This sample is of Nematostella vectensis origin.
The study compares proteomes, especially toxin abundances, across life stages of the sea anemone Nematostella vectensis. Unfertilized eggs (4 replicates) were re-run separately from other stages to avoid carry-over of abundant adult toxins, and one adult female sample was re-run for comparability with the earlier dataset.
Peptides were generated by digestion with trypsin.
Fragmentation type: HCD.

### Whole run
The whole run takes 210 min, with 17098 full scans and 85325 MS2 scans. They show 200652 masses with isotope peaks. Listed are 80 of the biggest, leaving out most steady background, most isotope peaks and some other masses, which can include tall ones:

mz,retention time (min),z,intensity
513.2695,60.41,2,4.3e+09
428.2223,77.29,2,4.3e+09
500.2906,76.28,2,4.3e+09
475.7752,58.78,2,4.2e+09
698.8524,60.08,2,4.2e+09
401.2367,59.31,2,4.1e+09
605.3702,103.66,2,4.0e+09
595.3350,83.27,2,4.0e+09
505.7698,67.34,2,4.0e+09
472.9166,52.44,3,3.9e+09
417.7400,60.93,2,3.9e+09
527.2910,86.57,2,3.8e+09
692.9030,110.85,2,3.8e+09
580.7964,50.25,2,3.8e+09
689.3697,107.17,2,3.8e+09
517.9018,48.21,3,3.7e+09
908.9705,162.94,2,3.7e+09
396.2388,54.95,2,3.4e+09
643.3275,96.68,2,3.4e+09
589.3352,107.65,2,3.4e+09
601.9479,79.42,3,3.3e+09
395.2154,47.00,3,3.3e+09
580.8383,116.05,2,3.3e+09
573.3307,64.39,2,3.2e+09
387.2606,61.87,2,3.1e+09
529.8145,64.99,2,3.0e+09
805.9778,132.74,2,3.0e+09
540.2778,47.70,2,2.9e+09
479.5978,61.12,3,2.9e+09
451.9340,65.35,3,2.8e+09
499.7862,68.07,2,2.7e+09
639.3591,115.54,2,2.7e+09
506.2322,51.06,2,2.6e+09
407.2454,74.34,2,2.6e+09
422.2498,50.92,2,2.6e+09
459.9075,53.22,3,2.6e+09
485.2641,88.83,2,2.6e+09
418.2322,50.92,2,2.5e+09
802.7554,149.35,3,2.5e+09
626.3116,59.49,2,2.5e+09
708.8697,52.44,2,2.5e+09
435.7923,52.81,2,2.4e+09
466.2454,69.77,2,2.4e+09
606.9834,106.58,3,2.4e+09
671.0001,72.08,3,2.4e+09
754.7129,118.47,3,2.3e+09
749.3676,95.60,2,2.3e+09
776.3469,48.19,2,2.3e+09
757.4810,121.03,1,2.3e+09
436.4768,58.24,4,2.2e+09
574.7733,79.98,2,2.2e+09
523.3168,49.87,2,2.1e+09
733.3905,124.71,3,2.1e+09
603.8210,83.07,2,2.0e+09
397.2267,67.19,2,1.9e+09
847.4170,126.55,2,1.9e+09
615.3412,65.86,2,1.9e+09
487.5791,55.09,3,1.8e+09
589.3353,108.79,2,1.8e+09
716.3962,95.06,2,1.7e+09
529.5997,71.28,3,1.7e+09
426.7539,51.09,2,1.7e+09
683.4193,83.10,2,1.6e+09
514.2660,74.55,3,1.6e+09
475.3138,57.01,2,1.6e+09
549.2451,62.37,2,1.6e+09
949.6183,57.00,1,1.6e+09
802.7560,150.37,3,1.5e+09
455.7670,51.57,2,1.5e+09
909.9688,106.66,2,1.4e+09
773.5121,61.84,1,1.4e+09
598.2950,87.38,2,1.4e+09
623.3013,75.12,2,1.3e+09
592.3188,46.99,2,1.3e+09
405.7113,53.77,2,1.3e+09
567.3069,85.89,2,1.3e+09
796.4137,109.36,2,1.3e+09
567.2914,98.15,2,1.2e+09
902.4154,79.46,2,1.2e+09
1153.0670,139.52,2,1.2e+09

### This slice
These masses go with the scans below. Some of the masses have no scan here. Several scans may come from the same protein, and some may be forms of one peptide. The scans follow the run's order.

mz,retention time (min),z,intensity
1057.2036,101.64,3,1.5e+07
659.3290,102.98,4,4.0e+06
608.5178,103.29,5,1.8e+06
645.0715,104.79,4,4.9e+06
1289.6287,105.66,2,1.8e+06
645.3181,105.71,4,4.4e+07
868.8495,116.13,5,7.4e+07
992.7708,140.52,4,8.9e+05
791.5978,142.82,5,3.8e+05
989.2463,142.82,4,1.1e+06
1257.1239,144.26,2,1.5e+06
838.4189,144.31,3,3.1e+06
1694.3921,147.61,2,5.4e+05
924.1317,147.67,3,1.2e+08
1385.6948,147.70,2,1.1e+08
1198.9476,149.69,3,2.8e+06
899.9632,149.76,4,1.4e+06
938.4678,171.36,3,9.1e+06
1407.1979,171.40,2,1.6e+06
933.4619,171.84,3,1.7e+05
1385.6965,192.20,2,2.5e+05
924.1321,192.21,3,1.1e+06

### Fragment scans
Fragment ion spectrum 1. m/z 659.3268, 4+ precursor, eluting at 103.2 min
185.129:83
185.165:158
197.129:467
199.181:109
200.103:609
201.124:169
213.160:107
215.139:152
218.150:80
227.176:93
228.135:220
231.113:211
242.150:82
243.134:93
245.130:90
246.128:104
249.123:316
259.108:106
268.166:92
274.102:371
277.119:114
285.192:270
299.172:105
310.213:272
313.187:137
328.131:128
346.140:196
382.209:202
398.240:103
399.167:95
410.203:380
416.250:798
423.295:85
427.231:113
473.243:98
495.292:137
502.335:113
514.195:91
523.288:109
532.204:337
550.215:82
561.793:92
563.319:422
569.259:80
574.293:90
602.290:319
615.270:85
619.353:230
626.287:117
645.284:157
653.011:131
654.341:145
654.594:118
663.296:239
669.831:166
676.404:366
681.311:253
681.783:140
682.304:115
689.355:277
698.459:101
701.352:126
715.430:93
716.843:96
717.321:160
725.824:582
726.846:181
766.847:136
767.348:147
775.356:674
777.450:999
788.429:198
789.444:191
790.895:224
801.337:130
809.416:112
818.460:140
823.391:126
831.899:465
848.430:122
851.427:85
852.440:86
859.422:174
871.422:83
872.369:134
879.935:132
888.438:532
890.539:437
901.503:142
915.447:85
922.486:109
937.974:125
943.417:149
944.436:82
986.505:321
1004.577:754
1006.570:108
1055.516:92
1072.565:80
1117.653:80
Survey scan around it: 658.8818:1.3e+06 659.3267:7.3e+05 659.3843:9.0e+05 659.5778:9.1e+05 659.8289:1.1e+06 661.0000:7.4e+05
First choice: EFSADIPVLIVAQNGHAAWC(+57.02)NH(+57.02)K (more likely than not, 70%)
Fragment assignments: 249.123 -> a2; 259.108 -> b2-H2O; 274.102 -> SAD internal; 277.119 -> b2; 299.172 -> VAQ internal; 310.213 -> IPV internal; 346.140 -> b3-H2O; 423.295 -> IPVL internal; 532.204 -> b5-H2O; 550.215 -> b5; 569.259 -> y9(2+); 615.270 -> y4; 626.287 -> y10(2+); 645.284 -> b6-H2O; 663.296 -> b6; 681.783 -> y11-NH3(2+); 717.321 -> y12-NH3(2+); 725.824 -> y12(2+); 766.847 -> y13-NH3(2+); 767.348 -> y13-NH3(2+) M+1; 775.356 -> y13(2+); 801.337 -> y5; 823.391 -> y14-NH3(2+); 831.899 -> y14(2+); 859.422 -> b8; 872.369 -> y6; 879.935 -> y15-NH3(2+); 888.438 -> y15(2+); 937.974 -> y16(2+); 943.417 -> y7; 986.505 -> y17(2+)

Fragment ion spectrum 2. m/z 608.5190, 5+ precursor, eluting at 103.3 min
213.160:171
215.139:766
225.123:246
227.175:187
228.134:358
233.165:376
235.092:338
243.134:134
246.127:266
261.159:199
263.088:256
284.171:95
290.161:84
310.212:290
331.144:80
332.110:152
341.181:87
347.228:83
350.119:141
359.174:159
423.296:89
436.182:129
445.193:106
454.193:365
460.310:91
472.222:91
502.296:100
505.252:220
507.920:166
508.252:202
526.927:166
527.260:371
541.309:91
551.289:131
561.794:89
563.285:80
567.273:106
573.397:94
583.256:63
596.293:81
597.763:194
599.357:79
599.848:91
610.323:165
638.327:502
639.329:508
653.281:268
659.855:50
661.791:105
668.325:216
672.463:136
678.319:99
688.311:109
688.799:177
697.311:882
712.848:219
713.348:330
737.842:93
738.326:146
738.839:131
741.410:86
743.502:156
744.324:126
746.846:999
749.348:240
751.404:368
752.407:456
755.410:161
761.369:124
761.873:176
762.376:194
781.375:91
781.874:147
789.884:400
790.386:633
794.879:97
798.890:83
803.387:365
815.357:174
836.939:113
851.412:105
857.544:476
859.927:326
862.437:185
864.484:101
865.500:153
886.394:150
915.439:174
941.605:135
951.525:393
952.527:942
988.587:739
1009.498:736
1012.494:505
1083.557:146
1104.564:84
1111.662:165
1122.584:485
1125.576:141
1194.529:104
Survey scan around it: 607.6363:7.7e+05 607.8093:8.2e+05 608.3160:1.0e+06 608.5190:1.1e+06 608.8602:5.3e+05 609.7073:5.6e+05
First choice: FIAKEFSADIPVLIVAQNGHAAWC(+57.02)NHK as its M+2 isotope (almost certain, 99%)
Fragment assignments: 233.165 -> a2; 261.159 -> b2; 284.171 -> y2; 310.212 -> IPV internal; 423.296 -> IPVL internal; 505.252 -> b9(2+); 561.794 -> b10(2+); 597.763 -> y10(2+); 610.323 -> b11(2+); 653.281 -> y11-NH3(2+); 659.855 -> b12(2+); 661.791 -> y11(2+); 688.799 -> y12-NH3(2+); 697.311 -> y12(2+); 738.326 -> y13-NH3(2+); 741.410 -> b21(3+); 744.324 -> y5; 746.846 -> y13(2+); 794.879 -> y14-NH3(2+); 803.387 -> y14(2+); 815.357 -> y6; 851.412 -> y15-NH3(2+); 859.927 -> y15(2+); 886.394 -> y7; 1009.498 -> b9; 1104.564 -> b10-H2O; 1122.584 -> b10; 1194.529 -> y10

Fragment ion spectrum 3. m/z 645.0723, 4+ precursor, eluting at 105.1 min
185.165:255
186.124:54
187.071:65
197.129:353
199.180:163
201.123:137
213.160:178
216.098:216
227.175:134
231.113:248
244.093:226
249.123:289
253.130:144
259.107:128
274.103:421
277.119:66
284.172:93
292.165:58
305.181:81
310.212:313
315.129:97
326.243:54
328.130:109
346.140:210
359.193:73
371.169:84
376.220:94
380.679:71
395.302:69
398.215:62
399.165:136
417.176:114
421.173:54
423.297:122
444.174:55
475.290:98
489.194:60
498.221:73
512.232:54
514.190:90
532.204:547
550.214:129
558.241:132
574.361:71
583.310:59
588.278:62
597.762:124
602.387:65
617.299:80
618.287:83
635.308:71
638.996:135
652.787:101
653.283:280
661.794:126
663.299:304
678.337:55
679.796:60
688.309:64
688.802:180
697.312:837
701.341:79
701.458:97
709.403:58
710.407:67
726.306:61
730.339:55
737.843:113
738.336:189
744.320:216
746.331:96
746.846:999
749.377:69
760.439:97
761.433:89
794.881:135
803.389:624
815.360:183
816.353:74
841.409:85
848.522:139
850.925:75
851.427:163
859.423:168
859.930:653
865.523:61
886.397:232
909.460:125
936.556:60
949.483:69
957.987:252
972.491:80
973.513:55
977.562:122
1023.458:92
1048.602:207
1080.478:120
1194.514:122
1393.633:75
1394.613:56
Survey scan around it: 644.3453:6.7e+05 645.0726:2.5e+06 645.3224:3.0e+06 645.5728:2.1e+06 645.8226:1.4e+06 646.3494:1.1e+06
First choice: EFSADIPVLIVAQNGHAAWC(+57.02)NHK (almost certain, 99%)
Fragment assignments: 185.165 -> VL-CO internal; 187.071 -> AD internal; 197.129 -> PV internal; 199.180 -> LI-CO internal; 213.160 -> VL internal; 227.175 -> LI internal; 249.123 -> a2; 259.107 -> b2-H2O; 274.103 -> SAD internal; 277.119 -> b2; 284.172 -> y2; 310.212 -> IPV internal; 326.243 -> VLI internal; 346.140 -> b3-H2O; 371.169 -> AQNG internal; 398.215 -> y3; 417.176 -> b4-H2O; 421.173 -> FSAD internal; 423.297 -> IPVL internal; 489.194 -> AAWC(+57.02) internal; 512.232 -> y8(2+); 532.204 -> b5-H2O; 550.214 -> b5; 558.241 -> y4; 597.762 -> y10(2+); 638.996 -> y17(3+); 653.283 -> y11-NH3(2+); 661.794 -> y11(2+); 663.299 -> b6; 688.802 -> y12-NH3(2+); 697.312 -> y12(2+); 738.336 -> y13-NH3(2+); 744.320 -> y5; 746.846 -> y13(2+); 794.881 -> y14-NH3(2+); 803.389 -> y14(2+); 815.360 -> y6; 841.409 -> b8-H2O; 859.423 -> b8; 859.930 -> y15(2+); 886.397 -> y7; 909.460 -> y16(2+); 949.483 -> y17-NH3(2+); 957.987 -> y17(2+); 1023.458 -> y8; 1080.478 -> y9; 1194.514 -> y10

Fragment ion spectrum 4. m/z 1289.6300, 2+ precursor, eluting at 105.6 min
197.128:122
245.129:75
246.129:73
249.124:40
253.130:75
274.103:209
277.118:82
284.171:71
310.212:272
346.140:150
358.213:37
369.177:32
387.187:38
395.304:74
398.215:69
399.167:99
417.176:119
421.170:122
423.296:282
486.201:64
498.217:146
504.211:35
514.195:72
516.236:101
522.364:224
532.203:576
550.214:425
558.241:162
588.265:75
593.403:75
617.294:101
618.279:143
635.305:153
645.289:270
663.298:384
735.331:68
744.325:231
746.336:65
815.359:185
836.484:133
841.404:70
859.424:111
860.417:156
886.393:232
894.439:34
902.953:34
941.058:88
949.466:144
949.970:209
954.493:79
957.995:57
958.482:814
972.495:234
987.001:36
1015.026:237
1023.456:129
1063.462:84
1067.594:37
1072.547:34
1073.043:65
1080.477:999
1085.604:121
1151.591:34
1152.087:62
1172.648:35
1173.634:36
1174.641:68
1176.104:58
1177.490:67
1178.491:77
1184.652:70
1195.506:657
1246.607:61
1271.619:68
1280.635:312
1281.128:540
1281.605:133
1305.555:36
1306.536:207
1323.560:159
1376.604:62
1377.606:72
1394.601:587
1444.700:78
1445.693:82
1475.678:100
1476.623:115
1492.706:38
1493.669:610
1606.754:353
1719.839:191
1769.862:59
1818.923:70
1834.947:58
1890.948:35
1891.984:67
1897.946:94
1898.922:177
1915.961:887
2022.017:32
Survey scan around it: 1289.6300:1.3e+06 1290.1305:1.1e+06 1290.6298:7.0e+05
Relative to scan 3, the neutral mass is about 0.99 Da heavier. Shared peaks include scan 3's y2, y3, y4, y5, y6, y7, y8 and y9. Shifted by that mass, divided by the ion's charge: scan 3's y10 to 1195.506, y15(2+) to 860.417, y17(2+) to 958.482.
First choice: EFSADIPVLIVAQN(+0.98)GHAAWC(+57.02)NHK (almost certain, 99%)
Fragment assignments: 197.128 -> PV internal; 249.124 -> a2; 274.103 -> SAD internal; 277.118 -> b2; 284.171 -> y2; 310.212 -> IPV internal; 346.140 -> b3-H2O; 387.187 -> SADI internal; 398.215 -> y3; 417.176 -> b4-H2O; 421.170 -> FSAD internal; 423.296 -> IPVL internal; 522.364 -> PVLIV internal; 532.203 -> b5-H2O; 550.214 -> b5; 558.241 -> y4; 593.403 -> PVLIVA internal; 635.305 -> a6; 645.289 -> b6-H2O; 663.298 -> b6; 744.325 -> y5; 815.359 -> y6; 841.404 -> b8-H2O; 859.424 -> b8; 860.417 -> y15(2+); 886.393 -> y7; 949.970 -> y17-NH3(2+); 954.493 -> b9-H2O; 958.482 -> y17(2+); 972.495 -> b9; 1015.026 -> y18(2+); 1023.456 -> y8; 1063.462 -> y9-NH3; 1072.547 -> y19(2+); 1073.043 -> y19(2+) M+1; 1080.477 -> y9; 1178.491 -> y10-NH3; 1184.652 -> b11; 1195.506 -> y10; 1280.635 -> p-H2O(2+); 1281.128 -> p-NH3(2+); 1306.536 -> y11-NH3; 1323.560 -> y11; 1394.601 -> y12; 1493.669 -> y13; 1606.754 -> y14; 1719.839 -> y15; 1818.923 -> y16; 1834.947 -> b18; 1898.922 -> y17-NH3; 1915.961 -> y17

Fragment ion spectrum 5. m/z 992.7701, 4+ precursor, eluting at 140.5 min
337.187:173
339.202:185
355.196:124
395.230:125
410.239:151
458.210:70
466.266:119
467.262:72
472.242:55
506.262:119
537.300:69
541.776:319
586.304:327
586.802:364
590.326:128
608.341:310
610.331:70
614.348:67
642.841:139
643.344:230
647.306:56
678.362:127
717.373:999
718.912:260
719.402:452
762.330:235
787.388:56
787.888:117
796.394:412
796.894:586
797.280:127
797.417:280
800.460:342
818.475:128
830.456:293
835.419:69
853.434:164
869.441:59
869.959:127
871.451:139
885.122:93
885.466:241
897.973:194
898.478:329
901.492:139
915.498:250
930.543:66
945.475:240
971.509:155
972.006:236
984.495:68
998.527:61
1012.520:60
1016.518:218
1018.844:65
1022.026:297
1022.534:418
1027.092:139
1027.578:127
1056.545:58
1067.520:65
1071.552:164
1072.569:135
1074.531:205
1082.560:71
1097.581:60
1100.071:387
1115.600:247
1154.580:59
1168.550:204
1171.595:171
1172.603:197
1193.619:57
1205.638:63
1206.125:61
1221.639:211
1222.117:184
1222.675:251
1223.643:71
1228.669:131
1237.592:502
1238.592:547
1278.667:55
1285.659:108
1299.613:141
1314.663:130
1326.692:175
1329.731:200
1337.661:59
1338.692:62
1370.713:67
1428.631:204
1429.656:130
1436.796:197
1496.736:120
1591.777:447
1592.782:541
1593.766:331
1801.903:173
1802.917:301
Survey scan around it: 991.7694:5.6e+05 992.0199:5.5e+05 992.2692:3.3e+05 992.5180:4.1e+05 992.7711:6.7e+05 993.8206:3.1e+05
First choice: IMKGISAVDPSQSPLGWGVTFGWDPELVRDLPALDAK as its M+2 isotope (highly likely, 90%)
Fragment assignments: 541.776 -> b11-NH3(2+); 614.348 -> y6; 718.912 -> y13(2+); 800.460 -> b8; 897.973 -> y16(2+); 898.478 -> b9-NH3; 915.498 -> b9; 971.509 -> y17(2+); 972.006 -> y17(2+) M+1; 1022.026 -> y18(2+); 1022.534 -> y18(2+) M+1; 1071.552 -> y19(2+); 1082.560 -> b11-NH3; 1100.071 -> y20(2+); 1221.639 -> y22(2+); 1314.663 -> b13; 1326.692 -> y24(2+); 1436.796 -> y13

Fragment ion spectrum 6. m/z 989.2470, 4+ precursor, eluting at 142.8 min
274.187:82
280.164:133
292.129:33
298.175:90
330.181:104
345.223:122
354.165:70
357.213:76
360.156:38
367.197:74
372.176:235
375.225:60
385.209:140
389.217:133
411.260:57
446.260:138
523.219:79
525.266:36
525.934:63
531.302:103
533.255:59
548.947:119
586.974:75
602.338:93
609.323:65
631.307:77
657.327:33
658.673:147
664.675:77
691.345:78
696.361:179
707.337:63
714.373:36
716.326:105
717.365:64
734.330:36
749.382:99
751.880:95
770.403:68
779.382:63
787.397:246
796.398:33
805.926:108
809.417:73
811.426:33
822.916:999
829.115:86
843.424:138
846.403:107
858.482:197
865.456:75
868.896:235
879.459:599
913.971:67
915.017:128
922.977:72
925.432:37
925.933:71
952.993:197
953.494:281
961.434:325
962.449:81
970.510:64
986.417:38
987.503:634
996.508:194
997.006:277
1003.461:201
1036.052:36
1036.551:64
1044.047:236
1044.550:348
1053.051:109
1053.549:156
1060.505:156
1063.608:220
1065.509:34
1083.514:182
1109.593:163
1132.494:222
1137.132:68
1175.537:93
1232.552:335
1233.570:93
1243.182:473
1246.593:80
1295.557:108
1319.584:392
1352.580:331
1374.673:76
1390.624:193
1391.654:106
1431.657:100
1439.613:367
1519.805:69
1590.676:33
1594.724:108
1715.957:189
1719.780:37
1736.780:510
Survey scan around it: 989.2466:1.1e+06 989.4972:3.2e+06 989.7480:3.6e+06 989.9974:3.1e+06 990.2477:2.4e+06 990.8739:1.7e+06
First choice: FPGFIEPHQHAIQAAIFSILPSISGYEC(+57.02)FSYAEVK (almost certain, 99%)
Fragment assignments: 280.164 -> LPS-H2O internal; 298.175 -> LPS internal; 357.213 -> y3-H2O; 375.225 -> y3; 385.209 -> PSIS internal; 411.260 -> SILP internal; 446.260 -> y4; 525.266 -> b14(3+); 548.947 -> b15(3+); 609.323 -> y5; 631.307 -> b11(2+); 664.675 -> b18(3+); 691.345 -> b6; 696.361 -> y6; 751.880 -> b13(2+); 787.397 -> b14(2+); 822.916 -> b15(2+); 843.424 -> y7; 868.896 -> y15(2+); 879.459 -> b16(2+); 925.432 -> y16(2+); 925.933 -> y16(2+) M+1; 952.993 -> b17(2+); 953.494 -> b17(2+) M+1; 987.503 -> b18-H2O(2+); 996.508 -> b18(2+); 997.006 -> b18(2+) M+1; 1003.461 -> y8; 1044.047 -> b19-H2O(2+); 1044.550 -> b19-H2O(2+) M+1; 1053.051 -> b19(2+); 1053.549 -> b19(2+) M+1; 1109.593 -> b20(2+); 1132.494 -> y9; 1295.557 -> y10; 1352.580 -> y11; 1439.613 -> y12; 1736.780 -> y15

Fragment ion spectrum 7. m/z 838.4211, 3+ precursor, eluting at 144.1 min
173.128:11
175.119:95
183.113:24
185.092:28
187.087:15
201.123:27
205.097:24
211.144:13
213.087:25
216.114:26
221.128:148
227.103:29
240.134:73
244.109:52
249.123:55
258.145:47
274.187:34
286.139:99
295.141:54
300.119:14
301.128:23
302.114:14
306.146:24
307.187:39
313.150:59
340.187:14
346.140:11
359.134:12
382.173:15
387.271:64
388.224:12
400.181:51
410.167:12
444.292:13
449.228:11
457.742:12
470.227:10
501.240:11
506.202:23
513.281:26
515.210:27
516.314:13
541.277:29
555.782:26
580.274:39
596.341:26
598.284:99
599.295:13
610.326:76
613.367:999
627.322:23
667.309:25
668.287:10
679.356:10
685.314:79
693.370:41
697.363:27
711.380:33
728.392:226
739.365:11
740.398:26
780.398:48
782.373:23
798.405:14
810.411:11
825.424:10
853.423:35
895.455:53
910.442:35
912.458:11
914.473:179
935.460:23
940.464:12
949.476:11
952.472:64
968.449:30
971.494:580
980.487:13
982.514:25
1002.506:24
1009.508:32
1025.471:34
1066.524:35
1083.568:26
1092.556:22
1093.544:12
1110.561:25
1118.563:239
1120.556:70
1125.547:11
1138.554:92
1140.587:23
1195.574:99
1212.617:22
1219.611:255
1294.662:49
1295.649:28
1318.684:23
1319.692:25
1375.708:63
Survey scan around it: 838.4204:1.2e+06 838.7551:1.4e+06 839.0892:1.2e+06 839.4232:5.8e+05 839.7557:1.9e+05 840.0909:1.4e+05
First choice: AVDPSQSPLGWGVTFGWDPELVR (almost certain, 99%)
Fragment assignments: 173.128 -> VT-CO internal; 175.119 -> y1; 183.113 -> VT-H2O internal; 185.092 -> PS internal; 201.123 -> VT internal; 205.097 -> FG internal; 211.144 -> PL internal; 213.087 -> DP internal; 216.114 -> GW-CO internal; 221.128 -> TF-CO internal; 227.103 -> PE internal; 244.109 -> GW internal; 249.123 -> TF internal; 258.145 -> a3; 274.187 -> y2; 286.139 -> b3; 295.141 -> PSQ-H2O internal; 300.119 -> DPS internal; 301.128 -> GWG internal; 302.114 -> WD internal; 306.146 -> TFG internal; 307.187 -> y5(2+); 313.150 -> PSQ internal; 340.187 -> PEL internal; 359.134 -> GWD internal; 387.271 -> y3; 400.181 -> PSQS internal; 449.228 -> y7-NH3(2+); 457.742 -> y7(2+); 470.227 -> b5; 506.202 -> FGWD internal; 516.314 -> y4; 580.274 -> b6-H2O; 596.341 -> y5-NH3; 598.284 -> b6; 613.367 -> y5; 667.309 -> b7-H2O; 668.287 -> b7-NH3; 679.356 -> y12-H2O(2+); 685.314 -> b7; 728.392 -> y6; 782.373 -> b8; 895.455 -> b9; 914.473 -> y7; 949.476 -> y17-H2O(2+); 952.472 -> b10; 971.494 -> y8; 1110.561 -> a11; 1118.563 -> y9; 1138.554 -> b11; 1195.574 -> b12; 1219.611 -> y10; 1318.684 -> y11; 1319.692 -> y11 M+1; 1375.708 -> y12

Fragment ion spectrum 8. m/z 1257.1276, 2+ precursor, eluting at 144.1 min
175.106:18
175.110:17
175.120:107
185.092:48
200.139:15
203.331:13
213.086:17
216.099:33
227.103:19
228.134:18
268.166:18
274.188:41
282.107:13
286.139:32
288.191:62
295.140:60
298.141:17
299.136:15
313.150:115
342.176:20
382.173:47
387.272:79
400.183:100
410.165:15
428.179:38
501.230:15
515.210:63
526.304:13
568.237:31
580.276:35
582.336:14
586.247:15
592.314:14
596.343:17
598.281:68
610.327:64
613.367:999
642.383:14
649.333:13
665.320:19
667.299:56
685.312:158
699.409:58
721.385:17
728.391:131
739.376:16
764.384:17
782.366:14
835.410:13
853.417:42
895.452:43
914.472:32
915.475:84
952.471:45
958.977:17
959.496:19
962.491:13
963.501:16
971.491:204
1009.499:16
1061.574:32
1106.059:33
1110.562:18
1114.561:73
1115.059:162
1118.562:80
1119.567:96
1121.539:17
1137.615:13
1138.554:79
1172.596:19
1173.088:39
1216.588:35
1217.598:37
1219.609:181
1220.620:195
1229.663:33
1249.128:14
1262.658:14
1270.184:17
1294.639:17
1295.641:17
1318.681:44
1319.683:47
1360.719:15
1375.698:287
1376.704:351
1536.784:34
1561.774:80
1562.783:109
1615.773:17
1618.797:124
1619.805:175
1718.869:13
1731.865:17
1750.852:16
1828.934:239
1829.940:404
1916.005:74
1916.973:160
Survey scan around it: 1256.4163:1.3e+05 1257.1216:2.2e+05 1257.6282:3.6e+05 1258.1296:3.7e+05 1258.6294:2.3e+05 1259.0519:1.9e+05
Same neutral mass as scan 7, at another charge and at about the same time. Recurring here: that scan's y5, y6, y7, y8, y9, y10, y11 and y12.
First choice: AVDPSQSPLGWGVTFGWDPELVR (almost certain, 99%)
Fragment assignments: 175.120 -> y1; 185.092 -> PS internal; 213.086 -> DP internal; 216.099 -> SQ internal; 227.103 -> PE internal; 268.166 -> PLG internal; 274.188 -> y2; 286.139 -> b3; 295.140 -> PSQ-H2O internal; 313.150 -> PSQ internal; 387.272 -> y3; 400.183 -> PSQS internal; 428.179 -> DPSQ internal; 580.276 -> b6-H2O; 596.343 -> y5-NH3; 598.281 -> b6; 613.367 -> y5; 667.299 -> b7-H2O; 685.312 -> b7; 728.391 -> y6; 782.366 -> b8; 895.452 -> b9; 914.472 -> y7; 952.471 -> b10; 971.491 -> y8; 1106.059 -> y20-NH3(2+); 1110.562 -> a11; 1114.561 -> y20(2+); 1115.059 -> y20(2+) M+1; 1118.562 -> y9; 1119.567 -> y9 M+1; 1138.554 -> b11; 1219.609 -> y10; 1220.620 -> y10 M+1; 1294.639 -> b13; 1295.641 -> b13 M+1; 1318.681 -> y11; 1319.683 -> y11 M+1; 1375.698 -> y12; 1376.704 -> y12 M+1; 1561.774 -> y13; 1562.783 -> y13 M+1; 1618.797 -> y14; 1619.805 -> y14 M+1; 1731.865 -> y15; 1828.934 -> y16; 1829.940 -> y16 M+1

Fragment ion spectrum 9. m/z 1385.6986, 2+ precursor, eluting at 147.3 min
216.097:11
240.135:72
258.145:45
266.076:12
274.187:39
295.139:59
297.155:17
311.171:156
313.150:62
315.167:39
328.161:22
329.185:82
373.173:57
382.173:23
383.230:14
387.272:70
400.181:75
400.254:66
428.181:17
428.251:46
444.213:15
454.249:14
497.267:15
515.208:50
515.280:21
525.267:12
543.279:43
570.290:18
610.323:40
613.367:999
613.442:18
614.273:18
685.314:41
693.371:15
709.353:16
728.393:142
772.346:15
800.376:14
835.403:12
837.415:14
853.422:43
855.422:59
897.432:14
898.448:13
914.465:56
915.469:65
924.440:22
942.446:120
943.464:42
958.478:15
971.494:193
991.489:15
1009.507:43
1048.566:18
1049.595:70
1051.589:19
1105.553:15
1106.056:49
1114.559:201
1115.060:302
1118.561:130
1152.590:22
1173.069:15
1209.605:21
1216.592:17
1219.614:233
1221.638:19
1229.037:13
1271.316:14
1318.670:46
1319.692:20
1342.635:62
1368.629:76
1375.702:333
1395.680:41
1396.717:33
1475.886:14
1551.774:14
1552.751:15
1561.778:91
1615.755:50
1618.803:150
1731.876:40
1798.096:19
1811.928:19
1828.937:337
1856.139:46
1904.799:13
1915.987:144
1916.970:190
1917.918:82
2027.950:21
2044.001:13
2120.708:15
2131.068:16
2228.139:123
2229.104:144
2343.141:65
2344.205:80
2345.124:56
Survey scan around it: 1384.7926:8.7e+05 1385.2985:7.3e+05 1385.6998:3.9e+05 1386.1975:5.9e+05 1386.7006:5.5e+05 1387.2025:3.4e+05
Relative to scan 7, this peptide measures about 257.14 Da heavier. Shared peaks include that scan's y5, y6, y7, y8, y9, y10, y11 and y12. Moved by the same mass: scan 7's b3 to 543.279 (b6 here), b6 to 855.422 (b9 here), b7 to 942.446 (b10 here), b9 to 1152.590 (b12 here), b10 to 1209.605 (b13 here).
First choice: GISAVDPSQSPLGWGVTFGWDPELVR (almost certain, 99%)
Fragment assignments: 216.097 -> SQ internal; 240.135 -> b3-H2O; 258.145 -> b3; 274.187 -> y2; 295.139 -> PSQ-H2O internal; 311.171 -> b4-H2O; 313.150 -> PSQ internal; 329.185 -> b4; 373.173 -> SAVD internal; 387.272 -> y3; 400.181 -> PSQS internal; 400.254 -> a5; 428.181 -> DPSQ internal; 428.251 -> b5; 515.280 -> a6; 525.267 -> b6-H2O; 543.279 -> b6; 610.323 -> PSQSPL internal; 613.367 -> y5; 709.353 -> b8-H2O; 728.393 -> y6; 837.415 -> b9-H2O; 855.422 -> b9; 897.432 -> y7-NH3; 914.465 -> y7; 915.469 -> y7 M+1; 924.440 -> b10-H2O; 942.446 -> b10; 958.478 -> y17(2+); 971.494 -> y8; 1105.553 -> y20-H2O(2+); 1106.056 -> y20-NH3(2+); 1114.559 -> y20(2+); 1115.060 -> y20(2+) M+1; 1118.561 -> y9; 1152.590 -> b12; 1209.605 -> b13; 1219.614 -> y10; 1318.670 -> y11; 1375.702 -> y12; 1395.680 -> b14; 1551.774 -> b16; 1561.778 -> y13; 1618.803 -> y14; 1731.876 -> y15; 1811.928 -> y16-NH3; 1828.937 -> y16; 1915.987 -> y17; 2044.001 -> y18; 2131.068 -> y19; 2228.139 -> y20; 2343.141 -> y21

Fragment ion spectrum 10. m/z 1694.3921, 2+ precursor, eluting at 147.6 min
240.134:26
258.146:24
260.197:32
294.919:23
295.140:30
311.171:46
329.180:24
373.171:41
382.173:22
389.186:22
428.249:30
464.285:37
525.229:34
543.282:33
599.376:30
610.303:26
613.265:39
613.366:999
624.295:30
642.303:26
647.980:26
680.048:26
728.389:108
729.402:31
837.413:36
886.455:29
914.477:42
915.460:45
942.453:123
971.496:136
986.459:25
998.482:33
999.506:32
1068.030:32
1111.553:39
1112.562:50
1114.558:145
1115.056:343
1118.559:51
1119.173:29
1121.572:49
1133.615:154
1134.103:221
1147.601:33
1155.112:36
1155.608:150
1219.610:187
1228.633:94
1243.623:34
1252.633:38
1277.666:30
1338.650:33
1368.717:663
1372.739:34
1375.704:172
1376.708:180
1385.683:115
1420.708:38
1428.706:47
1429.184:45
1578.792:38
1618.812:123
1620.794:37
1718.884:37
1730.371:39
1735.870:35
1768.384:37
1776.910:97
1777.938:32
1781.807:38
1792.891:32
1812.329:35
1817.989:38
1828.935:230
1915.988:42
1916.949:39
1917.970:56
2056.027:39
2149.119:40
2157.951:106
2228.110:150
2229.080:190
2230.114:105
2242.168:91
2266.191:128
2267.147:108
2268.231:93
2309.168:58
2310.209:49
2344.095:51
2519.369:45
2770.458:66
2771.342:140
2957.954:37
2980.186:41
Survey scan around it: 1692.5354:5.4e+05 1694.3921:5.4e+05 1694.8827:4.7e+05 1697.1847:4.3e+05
First choice: ARIM(+15.99)KGISAVDPSQSPLGWGVTFGWDPELVR as its M+2 isotope (highly likely, 85%)
Fragment assignments: 240.134 -> GIS-H2O internal; 258.146 -> GIS internal; 329.180 -> GISA internal; 373.171 -> SAVD internal; 613.366 -> y5; 728.389 -> y6; 914.477 -> y7; 971.496 -> y8; 1114.558 -> y20(2+); 1115.056 -> y20(2+) M+1; 1118.559 -> y9; 1219.610 -> y10; 1375.704 -> y12; 1376.708 -> y26-H2O(2+); 1385.683 -> y26(2+); 1618.812 -> y14; 1828.935 -> y16; 1915.988 -> y17; 2149.119 -> b21-H2O; 2228.110 -> y20

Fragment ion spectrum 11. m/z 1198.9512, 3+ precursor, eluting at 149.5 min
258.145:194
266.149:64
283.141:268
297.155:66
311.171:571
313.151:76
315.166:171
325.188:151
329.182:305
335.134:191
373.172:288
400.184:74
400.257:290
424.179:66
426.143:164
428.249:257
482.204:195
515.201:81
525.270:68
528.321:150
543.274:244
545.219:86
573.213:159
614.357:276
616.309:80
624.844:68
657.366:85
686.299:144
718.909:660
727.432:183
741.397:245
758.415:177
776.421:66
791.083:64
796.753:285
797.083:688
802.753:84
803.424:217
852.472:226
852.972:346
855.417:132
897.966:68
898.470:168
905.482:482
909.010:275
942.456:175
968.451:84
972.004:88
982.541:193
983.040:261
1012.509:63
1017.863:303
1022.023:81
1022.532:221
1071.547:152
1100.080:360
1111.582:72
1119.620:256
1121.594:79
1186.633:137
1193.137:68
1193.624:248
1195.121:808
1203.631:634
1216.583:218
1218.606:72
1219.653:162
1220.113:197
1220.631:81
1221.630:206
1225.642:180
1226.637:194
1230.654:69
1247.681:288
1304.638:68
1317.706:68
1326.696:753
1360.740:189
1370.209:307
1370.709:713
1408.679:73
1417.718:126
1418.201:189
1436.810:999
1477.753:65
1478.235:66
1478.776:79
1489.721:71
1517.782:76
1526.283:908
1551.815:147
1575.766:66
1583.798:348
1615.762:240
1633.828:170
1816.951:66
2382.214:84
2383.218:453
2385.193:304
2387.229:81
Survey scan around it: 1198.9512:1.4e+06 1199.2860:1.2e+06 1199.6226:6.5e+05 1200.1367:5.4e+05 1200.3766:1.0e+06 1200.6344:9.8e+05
First choice: GISAVDPSQSPLGWGVTFGWDPELVRDLPALDAK as its M+1 isotope (almost certain, 99%)
Fragment assignments: 258.145 -> b3; 311.171 -> b4-H2O; 313.151 -> PSQ internal; 315.166 -> y3-H2O; 329.182 -> b4; 373.172 -> SAVD internal; 400.184 -> PSQS internal; 400.257 -> a5; 428.249 -> b5; 525.270 -> b6-H2O; 543.274 -> b6; 614.357 -> y6; 718.909 -> y13(2+); 727.432 -> y7; 776.421 -> y14(2+); 855.417 -> b9; 897.966 -> y16(2+); 898.470 -> y16(2+) M+1; 942.456 -> b10; 1022.023 -> y18(2+); 1022.532 -> y18(2+) M+1; 1071.547 -> y19(2+); 1100.080 -> y20(2+); 1193.137 -> y21(2+); 1221.630 -> y22(2+); 1317.706 -> y24-H2O(2+); 1326.696 -> y24(2+); 1370.209 -> y25(2+); 1370.709 -> y25(2+) M+1; 1436.810 -> y13; 1477.753 -> y27(2+); 1517.782 -> y28-NH3(2+); 1526.283 -> y28(2+); 1551.815 -> y14; 1583.798 -> y29(2+); 2385.193 -> y21

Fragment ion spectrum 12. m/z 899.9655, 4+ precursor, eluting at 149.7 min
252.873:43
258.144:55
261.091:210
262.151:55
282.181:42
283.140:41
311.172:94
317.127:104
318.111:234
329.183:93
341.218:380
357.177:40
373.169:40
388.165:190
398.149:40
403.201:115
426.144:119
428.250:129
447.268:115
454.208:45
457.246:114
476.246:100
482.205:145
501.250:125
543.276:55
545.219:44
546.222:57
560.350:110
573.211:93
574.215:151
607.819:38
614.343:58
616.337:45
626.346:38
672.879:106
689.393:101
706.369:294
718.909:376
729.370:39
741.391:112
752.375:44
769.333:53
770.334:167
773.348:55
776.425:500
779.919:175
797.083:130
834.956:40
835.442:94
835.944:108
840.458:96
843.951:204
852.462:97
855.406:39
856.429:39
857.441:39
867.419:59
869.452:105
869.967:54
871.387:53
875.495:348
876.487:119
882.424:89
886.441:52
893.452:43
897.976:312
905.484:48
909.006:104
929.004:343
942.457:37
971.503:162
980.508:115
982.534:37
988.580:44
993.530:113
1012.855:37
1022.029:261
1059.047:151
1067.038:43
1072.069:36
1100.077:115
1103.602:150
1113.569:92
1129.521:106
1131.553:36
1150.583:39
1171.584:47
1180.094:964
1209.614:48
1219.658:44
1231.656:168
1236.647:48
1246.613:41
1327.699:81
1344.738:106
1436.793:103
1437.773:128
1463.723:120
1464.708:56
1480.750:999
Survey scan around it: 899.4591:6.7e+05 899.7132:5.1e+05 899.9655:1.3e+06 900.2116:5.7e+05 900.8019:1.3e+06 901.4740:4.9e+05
First choice: GISAVDPSQSPLGWGVTFGWDPELVRDLPALDAK as its M+3 isotope (highly likely, 90%)
Fragment assignments: 258.144 -> b3; 282.181 -> LPA internal; 311.172 -> b4-H2O; 329.183 -> b4; 373.169 -> SAVD internal; 428.250 -> b5; 543.276 -> b6; 614.343 -> y6; 718.909 -> y13(2+); 776.425 -> y14(2+); 852.462 -> y23(3+); 855.406 -> b9; 869.452 -> y15(2+); 897.976 -> y16(2+); 942.457 -> b10; 971.503 -> y17(2+); 1022.029 -> y18(2+); 1100.077 -> y20(2+); 1209.614 -> b13; 1436.793 -> y13

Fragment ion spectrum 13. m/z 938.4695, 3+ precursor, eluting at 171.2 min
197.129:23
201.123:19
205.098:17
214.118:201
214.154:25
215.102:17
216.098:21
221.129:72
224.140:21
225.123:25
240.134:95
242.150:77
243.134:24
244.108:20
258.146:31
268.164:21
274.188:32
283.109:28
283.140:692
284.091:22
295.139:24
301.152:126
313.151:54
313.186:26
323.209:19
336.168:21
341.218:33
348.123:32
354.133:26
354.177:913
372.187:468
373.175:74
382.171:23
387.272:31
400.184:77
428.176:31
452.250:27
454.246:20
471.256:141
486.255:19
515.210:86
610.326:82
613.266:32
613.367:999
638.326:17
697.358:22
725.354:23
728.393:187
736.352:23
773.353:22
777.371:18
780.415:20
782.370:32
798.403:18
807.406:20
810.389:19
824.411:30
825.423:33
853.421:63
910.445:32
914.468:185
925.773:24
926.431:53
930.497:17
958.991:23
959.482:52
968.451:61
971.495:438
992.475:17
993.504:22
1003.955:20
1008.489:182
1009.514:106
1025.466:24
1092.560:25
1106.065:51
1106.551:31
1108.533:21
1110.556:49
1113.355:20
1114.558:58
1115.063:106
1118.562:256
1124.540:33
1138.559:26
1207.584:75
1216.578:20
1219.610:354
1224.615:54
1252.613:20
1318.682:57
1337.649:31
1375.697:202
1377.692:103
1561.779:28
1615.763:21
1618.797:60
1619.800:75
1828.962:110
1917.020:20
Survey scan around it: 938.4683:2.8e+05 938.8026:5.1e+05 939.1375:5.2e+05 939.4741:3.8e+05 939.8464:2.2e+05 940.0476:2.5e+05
Against scan 9, the neutral mass is about 43.00 Da heavier. Recurring here: that scan's y8, y9, y10, y11, y12, y13, y14 and y20(2+). Shifted by that mass: that scan's b3 to 301.152, b4 to 372.187, b5 to 471.256, b13 to 1252.613.
First choice: (+43.01)-GISAVDPSQSPLGWGVTFGWDPELVR (highly likely, 90%)
Fragment assignments: 201.123 -> IS internal; 205.098 -> FG internal; 214.118 -> b2; 215.102 -> VD internal; 216.098 -> SQ internal; 225.123 -> EL-H2O internal; 240.134 -> SAV-H2O internal; 243.134 -> EL internal; 244.108 -> GW internal; 258.146 -> SAV internal; 268.164 -> PLG internal; 274.188 -> y2; 283.140 -> b3-H2O; 295.139 -> PSQ-H2O internal; 301.152 -> b3; 313.151 -> PSQ internal; 354.177 -> b4-H2O; 372.187 -> b4; 387.272 -> y3; 400.184 -> PSQS internal; 428.176 -> DPSQ internal; 454.246 -> PLGW internal; 471.256 -> b5; 486.255 -> y8(2+); 613.367 -> y5; 728.393 -> y6; 914.468 -> y7; 971.495 -> y8; 1114.558 -> y20(2+); 1115.063 -> y20(2+) M+1; 1118.562 -> y9; 1219.610 -> y10; 1224.615 -> a13; 1252.613 -> b13; 1318.682 -> y11; 1375.697 -> y12; 1561.779 -> y13; 1618.797 -> y14; 1619.800 -> y14 M+1

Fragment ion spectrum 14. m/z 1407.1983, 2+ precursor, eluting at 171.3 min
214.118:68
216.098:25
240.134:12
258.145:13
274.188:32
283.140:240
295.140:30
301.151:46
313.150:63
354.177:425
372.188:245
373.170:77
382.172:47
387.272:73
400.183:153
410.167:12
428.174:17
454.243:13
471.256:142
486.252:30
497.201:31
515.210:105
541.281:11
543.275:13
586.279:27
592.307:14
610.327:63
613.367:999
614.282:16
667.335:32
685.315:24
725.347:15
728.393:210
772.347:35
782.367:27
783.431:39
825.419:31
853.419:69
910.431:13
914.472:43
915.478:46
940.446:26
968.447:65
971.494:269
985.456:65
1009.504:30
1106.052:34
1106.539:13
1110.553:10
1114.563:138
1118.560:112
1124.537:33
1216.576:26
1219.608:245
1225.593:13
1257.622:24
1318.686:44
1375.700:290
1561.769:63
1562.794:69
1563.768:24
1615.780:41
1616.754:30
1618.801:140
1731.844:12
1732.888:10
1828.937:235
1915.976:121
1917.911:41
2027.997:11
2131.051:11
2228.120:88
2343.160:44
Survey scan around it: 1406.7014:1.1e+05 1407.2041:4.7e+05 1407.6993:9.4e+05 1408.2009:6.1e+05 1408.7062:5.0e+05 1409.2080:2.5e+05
The same neutral mass as scan 13, in a different charge state and at about the same time. Shared peaks include scan 13's y8, y9, y10, y11, y12, y13, y14 and y20(2+).
First choice: (+43.01)-GISAVDPSQSPLGWGVTFGWDPELVR (highly likely, 85%)
Fragment assignments: 214.118 -> b2; 216.098 -> SQ internal; 240.134 -> SAV-H2O internal; 258.145 -> SAV internal; 274.188 -> y2; 283.140 -> b3-H2O; 295.140 -> PSQ-H2O internal; 301.151 -> b3; 313.150 -> PSQ internal; 354.177 -> b4-H2O; 372.188 -> b4; 373.170 -> SAVD internal; 387.272 -> y3; 400.183 -> PSQS internal; 454.243 -> PLGW internal; 471.256 -> b5; 586.279 -> b6; 613.367 -> y5; 728.393 -> y6; 914.472 -> y7; 915.478 -> y7 M+1; 971.494 -> y8; 985.456 -> b10; 1106.052 -> y20-NH3(2+); 1114.563 -> y20(2+); 1118.560 -> y9; 1219.608 -> y10; 1318.686 -> y11; 1375.700 -> y12; 1561.769 -> y13; 1618.801 -> y14; 1828.937 -> y16; 1915.976 -> y17; 2131.051 -> y19; 2228.120 -> y20; 2343.160 -> y21

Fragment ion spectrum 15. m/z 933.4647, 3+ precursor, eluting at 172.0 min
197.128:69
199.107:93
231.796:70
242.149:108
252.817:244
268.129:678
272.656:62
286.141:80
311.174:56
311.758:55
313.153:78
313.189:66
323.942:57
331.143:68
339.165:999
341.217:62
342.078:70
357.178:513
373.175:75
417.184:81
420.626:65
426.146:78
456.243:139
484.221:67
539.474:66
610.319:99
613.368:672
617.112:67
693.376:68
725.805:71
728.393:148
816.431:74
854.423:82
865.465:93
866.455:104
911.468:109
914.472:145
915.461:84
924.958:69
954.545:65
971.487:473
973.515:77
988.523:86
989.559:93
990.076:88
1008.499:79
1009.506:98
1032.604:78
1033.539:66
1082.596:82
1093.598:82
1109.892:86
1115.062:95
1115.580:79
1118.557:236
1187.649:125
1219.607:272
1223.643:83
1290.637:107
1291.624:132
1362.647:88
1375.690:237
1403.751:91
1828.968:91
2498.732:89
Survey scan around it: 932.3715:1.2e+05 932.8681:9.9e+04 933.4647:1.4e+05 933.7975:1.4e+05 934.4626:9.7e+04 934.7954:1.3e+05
Relative to scan 9, this peptide measures about 27.99 Da heavier. Recurring here: that scan's y5, y6, y7, y8, y9, y10, y12 and y16. Moved by the same mass: that scan's b3 to 286.141, b4 to 357.178, b5 to 456.243.
First choice: (+27.99)-GISAVDPSQSPLGWGVTFGWDPELVR (highly likely, 90%)
Fragment assignments: 199.107 -> b2; 268.129 -> b3-H2O; 286.141 -> b3; 339.165 -> b4-H2O; 357.178 -> b4; 456.243 -> b5; 610.319 -> y10(2+); 613.368 -> y5; 728.393 -> y6; 866.455 -> y15(2+); 914.472 -> y7; 971.487 -> y8; 1118.557 -> y9; 1219.607 -> y10; 1291.624 -> y24-H2O(2+); 1375.690 -> y12; 1828.968 -> y16

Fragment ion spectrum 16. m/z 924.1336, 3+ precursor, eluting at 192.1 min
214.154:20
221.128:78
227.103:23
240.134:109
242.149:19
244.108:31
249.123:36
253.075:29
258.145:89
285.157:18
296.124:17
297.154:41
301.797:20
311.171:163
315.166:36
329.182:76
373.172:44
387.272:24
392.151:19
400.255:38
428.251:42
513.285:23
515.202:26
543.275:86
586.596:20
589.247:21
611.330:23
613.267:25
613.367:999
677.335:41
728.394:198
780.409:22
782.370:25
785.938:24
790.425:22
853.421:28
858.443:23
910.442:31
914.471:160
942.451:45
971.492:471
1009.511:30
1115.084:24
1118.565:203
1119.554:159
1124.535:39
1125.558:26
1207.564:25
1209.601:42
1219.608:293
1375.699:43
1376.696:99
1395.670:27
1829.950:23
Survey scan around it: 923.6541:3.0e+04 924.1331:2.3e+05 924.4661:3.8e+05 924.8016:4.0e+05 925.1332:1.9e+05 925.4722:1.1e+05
Same neutral mass as scan 9, at another charge, but 45 min later. Recurring here: scan 9's y3, y5, y6, y7, y8, y9, y10 and y12.
First choice: GISAVDPSQSPLGWGVTFGWDPELVR (almost certain, 99%)
Fragment assignments: 221.128 -> TF-CO internal; 227.103 -> PE internal; 240.134 -> b3-H2O; 244.108 -> GW internal; 249.123 -> TF internal; 258.145 -> b3; 311.171 -> b4-H2O; 329.182 -> b4; 373.172 -> SAVD internal; 387.272 -> y3; 400.255 -> a5; 428.251 -> b5; 543.275 -> b6; 613.367 -> y5; 728.394 -> y6; 914.471 -> y7; 942.451 -> b10; 971.492 -> y8; 1118.565 -> y9; 1209.601 -> b13; 1219.608 -> y10; 1375.699 -> y12

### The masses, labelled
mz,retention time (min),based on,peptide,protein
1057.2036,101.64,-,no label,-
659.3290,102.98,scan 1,EFSADIPVLIVAQNGHAAWC(+57.02)NH(+57.02)K (uncertain),"Amidohydrolase 3 domain-containing protein (A7RVE1), if the peptide is right"
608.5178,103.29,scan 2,FIAKEFSADIPVLIVAQNGHAAWC(+57.02)NHK as its M+2 isotope,Amidohydrolase 3 domain-containing protein (A7RVE1)
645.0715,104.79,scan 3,EFSADIPVLIVAQNGHAAWC(+57.02)NHK,Amidohydrolase 3 domain-containing protein (A7RVE1)
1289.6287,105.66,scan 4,EFSADIPVLIVAQN(+0.98)GHAAWC(+57.02)NHK,Amidohydrolase 3 domain-containing protein (A7RVE1)
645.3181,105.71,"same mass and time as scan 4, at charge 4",EFSADIPVLIVAQN(+0.98)GHAAWC(+57.02)NHK,Amidohydrolase 3 domain-containing protein (A7RVE1)
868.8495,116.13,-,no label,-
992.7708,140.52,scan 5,IMKGISAVDPSQSPLGWGVTFGWDPELVRDLPALDAK as its M+2 isotope,Amidohydrolase 3 domain-containing protein (A7RVE1)
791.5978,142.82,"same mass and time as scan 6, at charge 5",FPGFIEPHQHAIQAAIFSILPSISGYEC(+57.02)FSYAEVK,Amidohydrolase 3 domain-containing protein (A7RVE1)
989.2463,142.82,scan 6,FPGFIEPHQHAIQAAIFSILPSISGYEC(+57.02)FSYAEVK,Amidohydrolase 3 domain-containing protein (A7RVE1)
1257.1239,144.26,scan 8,AVDPSQSPLGWGVTFGWDPELVR,Amidohydrolase 3 domain-containing protein (A7RVE1)
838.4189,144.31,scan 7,AVDPSQSPLGWGVTFGWDPELVR,Amidohydrolase 3 domain-containing protein (A7RVE1)
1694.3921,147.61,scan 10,ARIM(+15.99)KGISAVDPSQSPLGWGVTFGWDPELVR as its M+2 isotope,Amidohydrolase 3 domain-containing protein (A7RVE1)
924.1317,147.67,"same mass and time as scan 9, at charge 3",GISAVDPSQSPLGWGVTFGWDPELVR,Amidohydrolase 3 domain-containing protein (A7RVE1)
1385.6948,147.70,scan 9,GISAVDPSQSPLGWGVTFGWDPELVR,Amidohydrolase 3 domain-containing protein (A7RVE1)
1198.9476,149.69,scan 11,GISAVDPSQSPLGWGVTFGWDPELVRDLPALDAK as its M+1 isotope,Amidohydrolase 3 domain-containing protein (A7RVE1)
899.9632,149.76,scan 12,GISAVDPSQSPLGWGVTFGWDPELVRDLPALDAK as its M+3 isotope,Amidohydrolase 3 domain-containing protein (A7RVE1)
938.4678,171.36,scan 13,(+43.01)-GISAVDPSQSPLGWGVTFGWDPELVR,Amidohydrolase 3 domain-containing protein (A7RVE1)
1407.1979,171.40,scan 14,(+43.01)-GISAVDPSQSPLGWGVTFGWDPELVR,Amidohydrolase 3 domain-containing protein (A7RVE1)
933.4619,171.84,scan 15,(+27.99)-GISAVDPSQSPLGWGVTFGWDPELVR,Amidohydrolase 3 domain-containing protein (A7RVE1)
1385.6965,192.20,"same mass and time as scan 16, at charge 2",GISAVDPSQSPLGWGVTFGWDPELVR,Amidohydrolase 3 domain-containing protein (A7RVE1)
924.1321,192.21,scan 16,GISAVDPSQSPLGWGVTFGWDPELVR,Amidohydrolase 3 domain-containing protein (A7RVE1)

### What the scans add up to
- Scans 2, 3, 4, 5, 6, 7, 8, 9, 10, 11, 12, 13, 14, 15 and 16: 8 peptides of Amidohydrolase 3 domain-containing protein (NEMVEDRAFT_v1g202708, A7RVE1). These scans cover residues 64-164 of its 572 residues. Scan 1 may belong here too.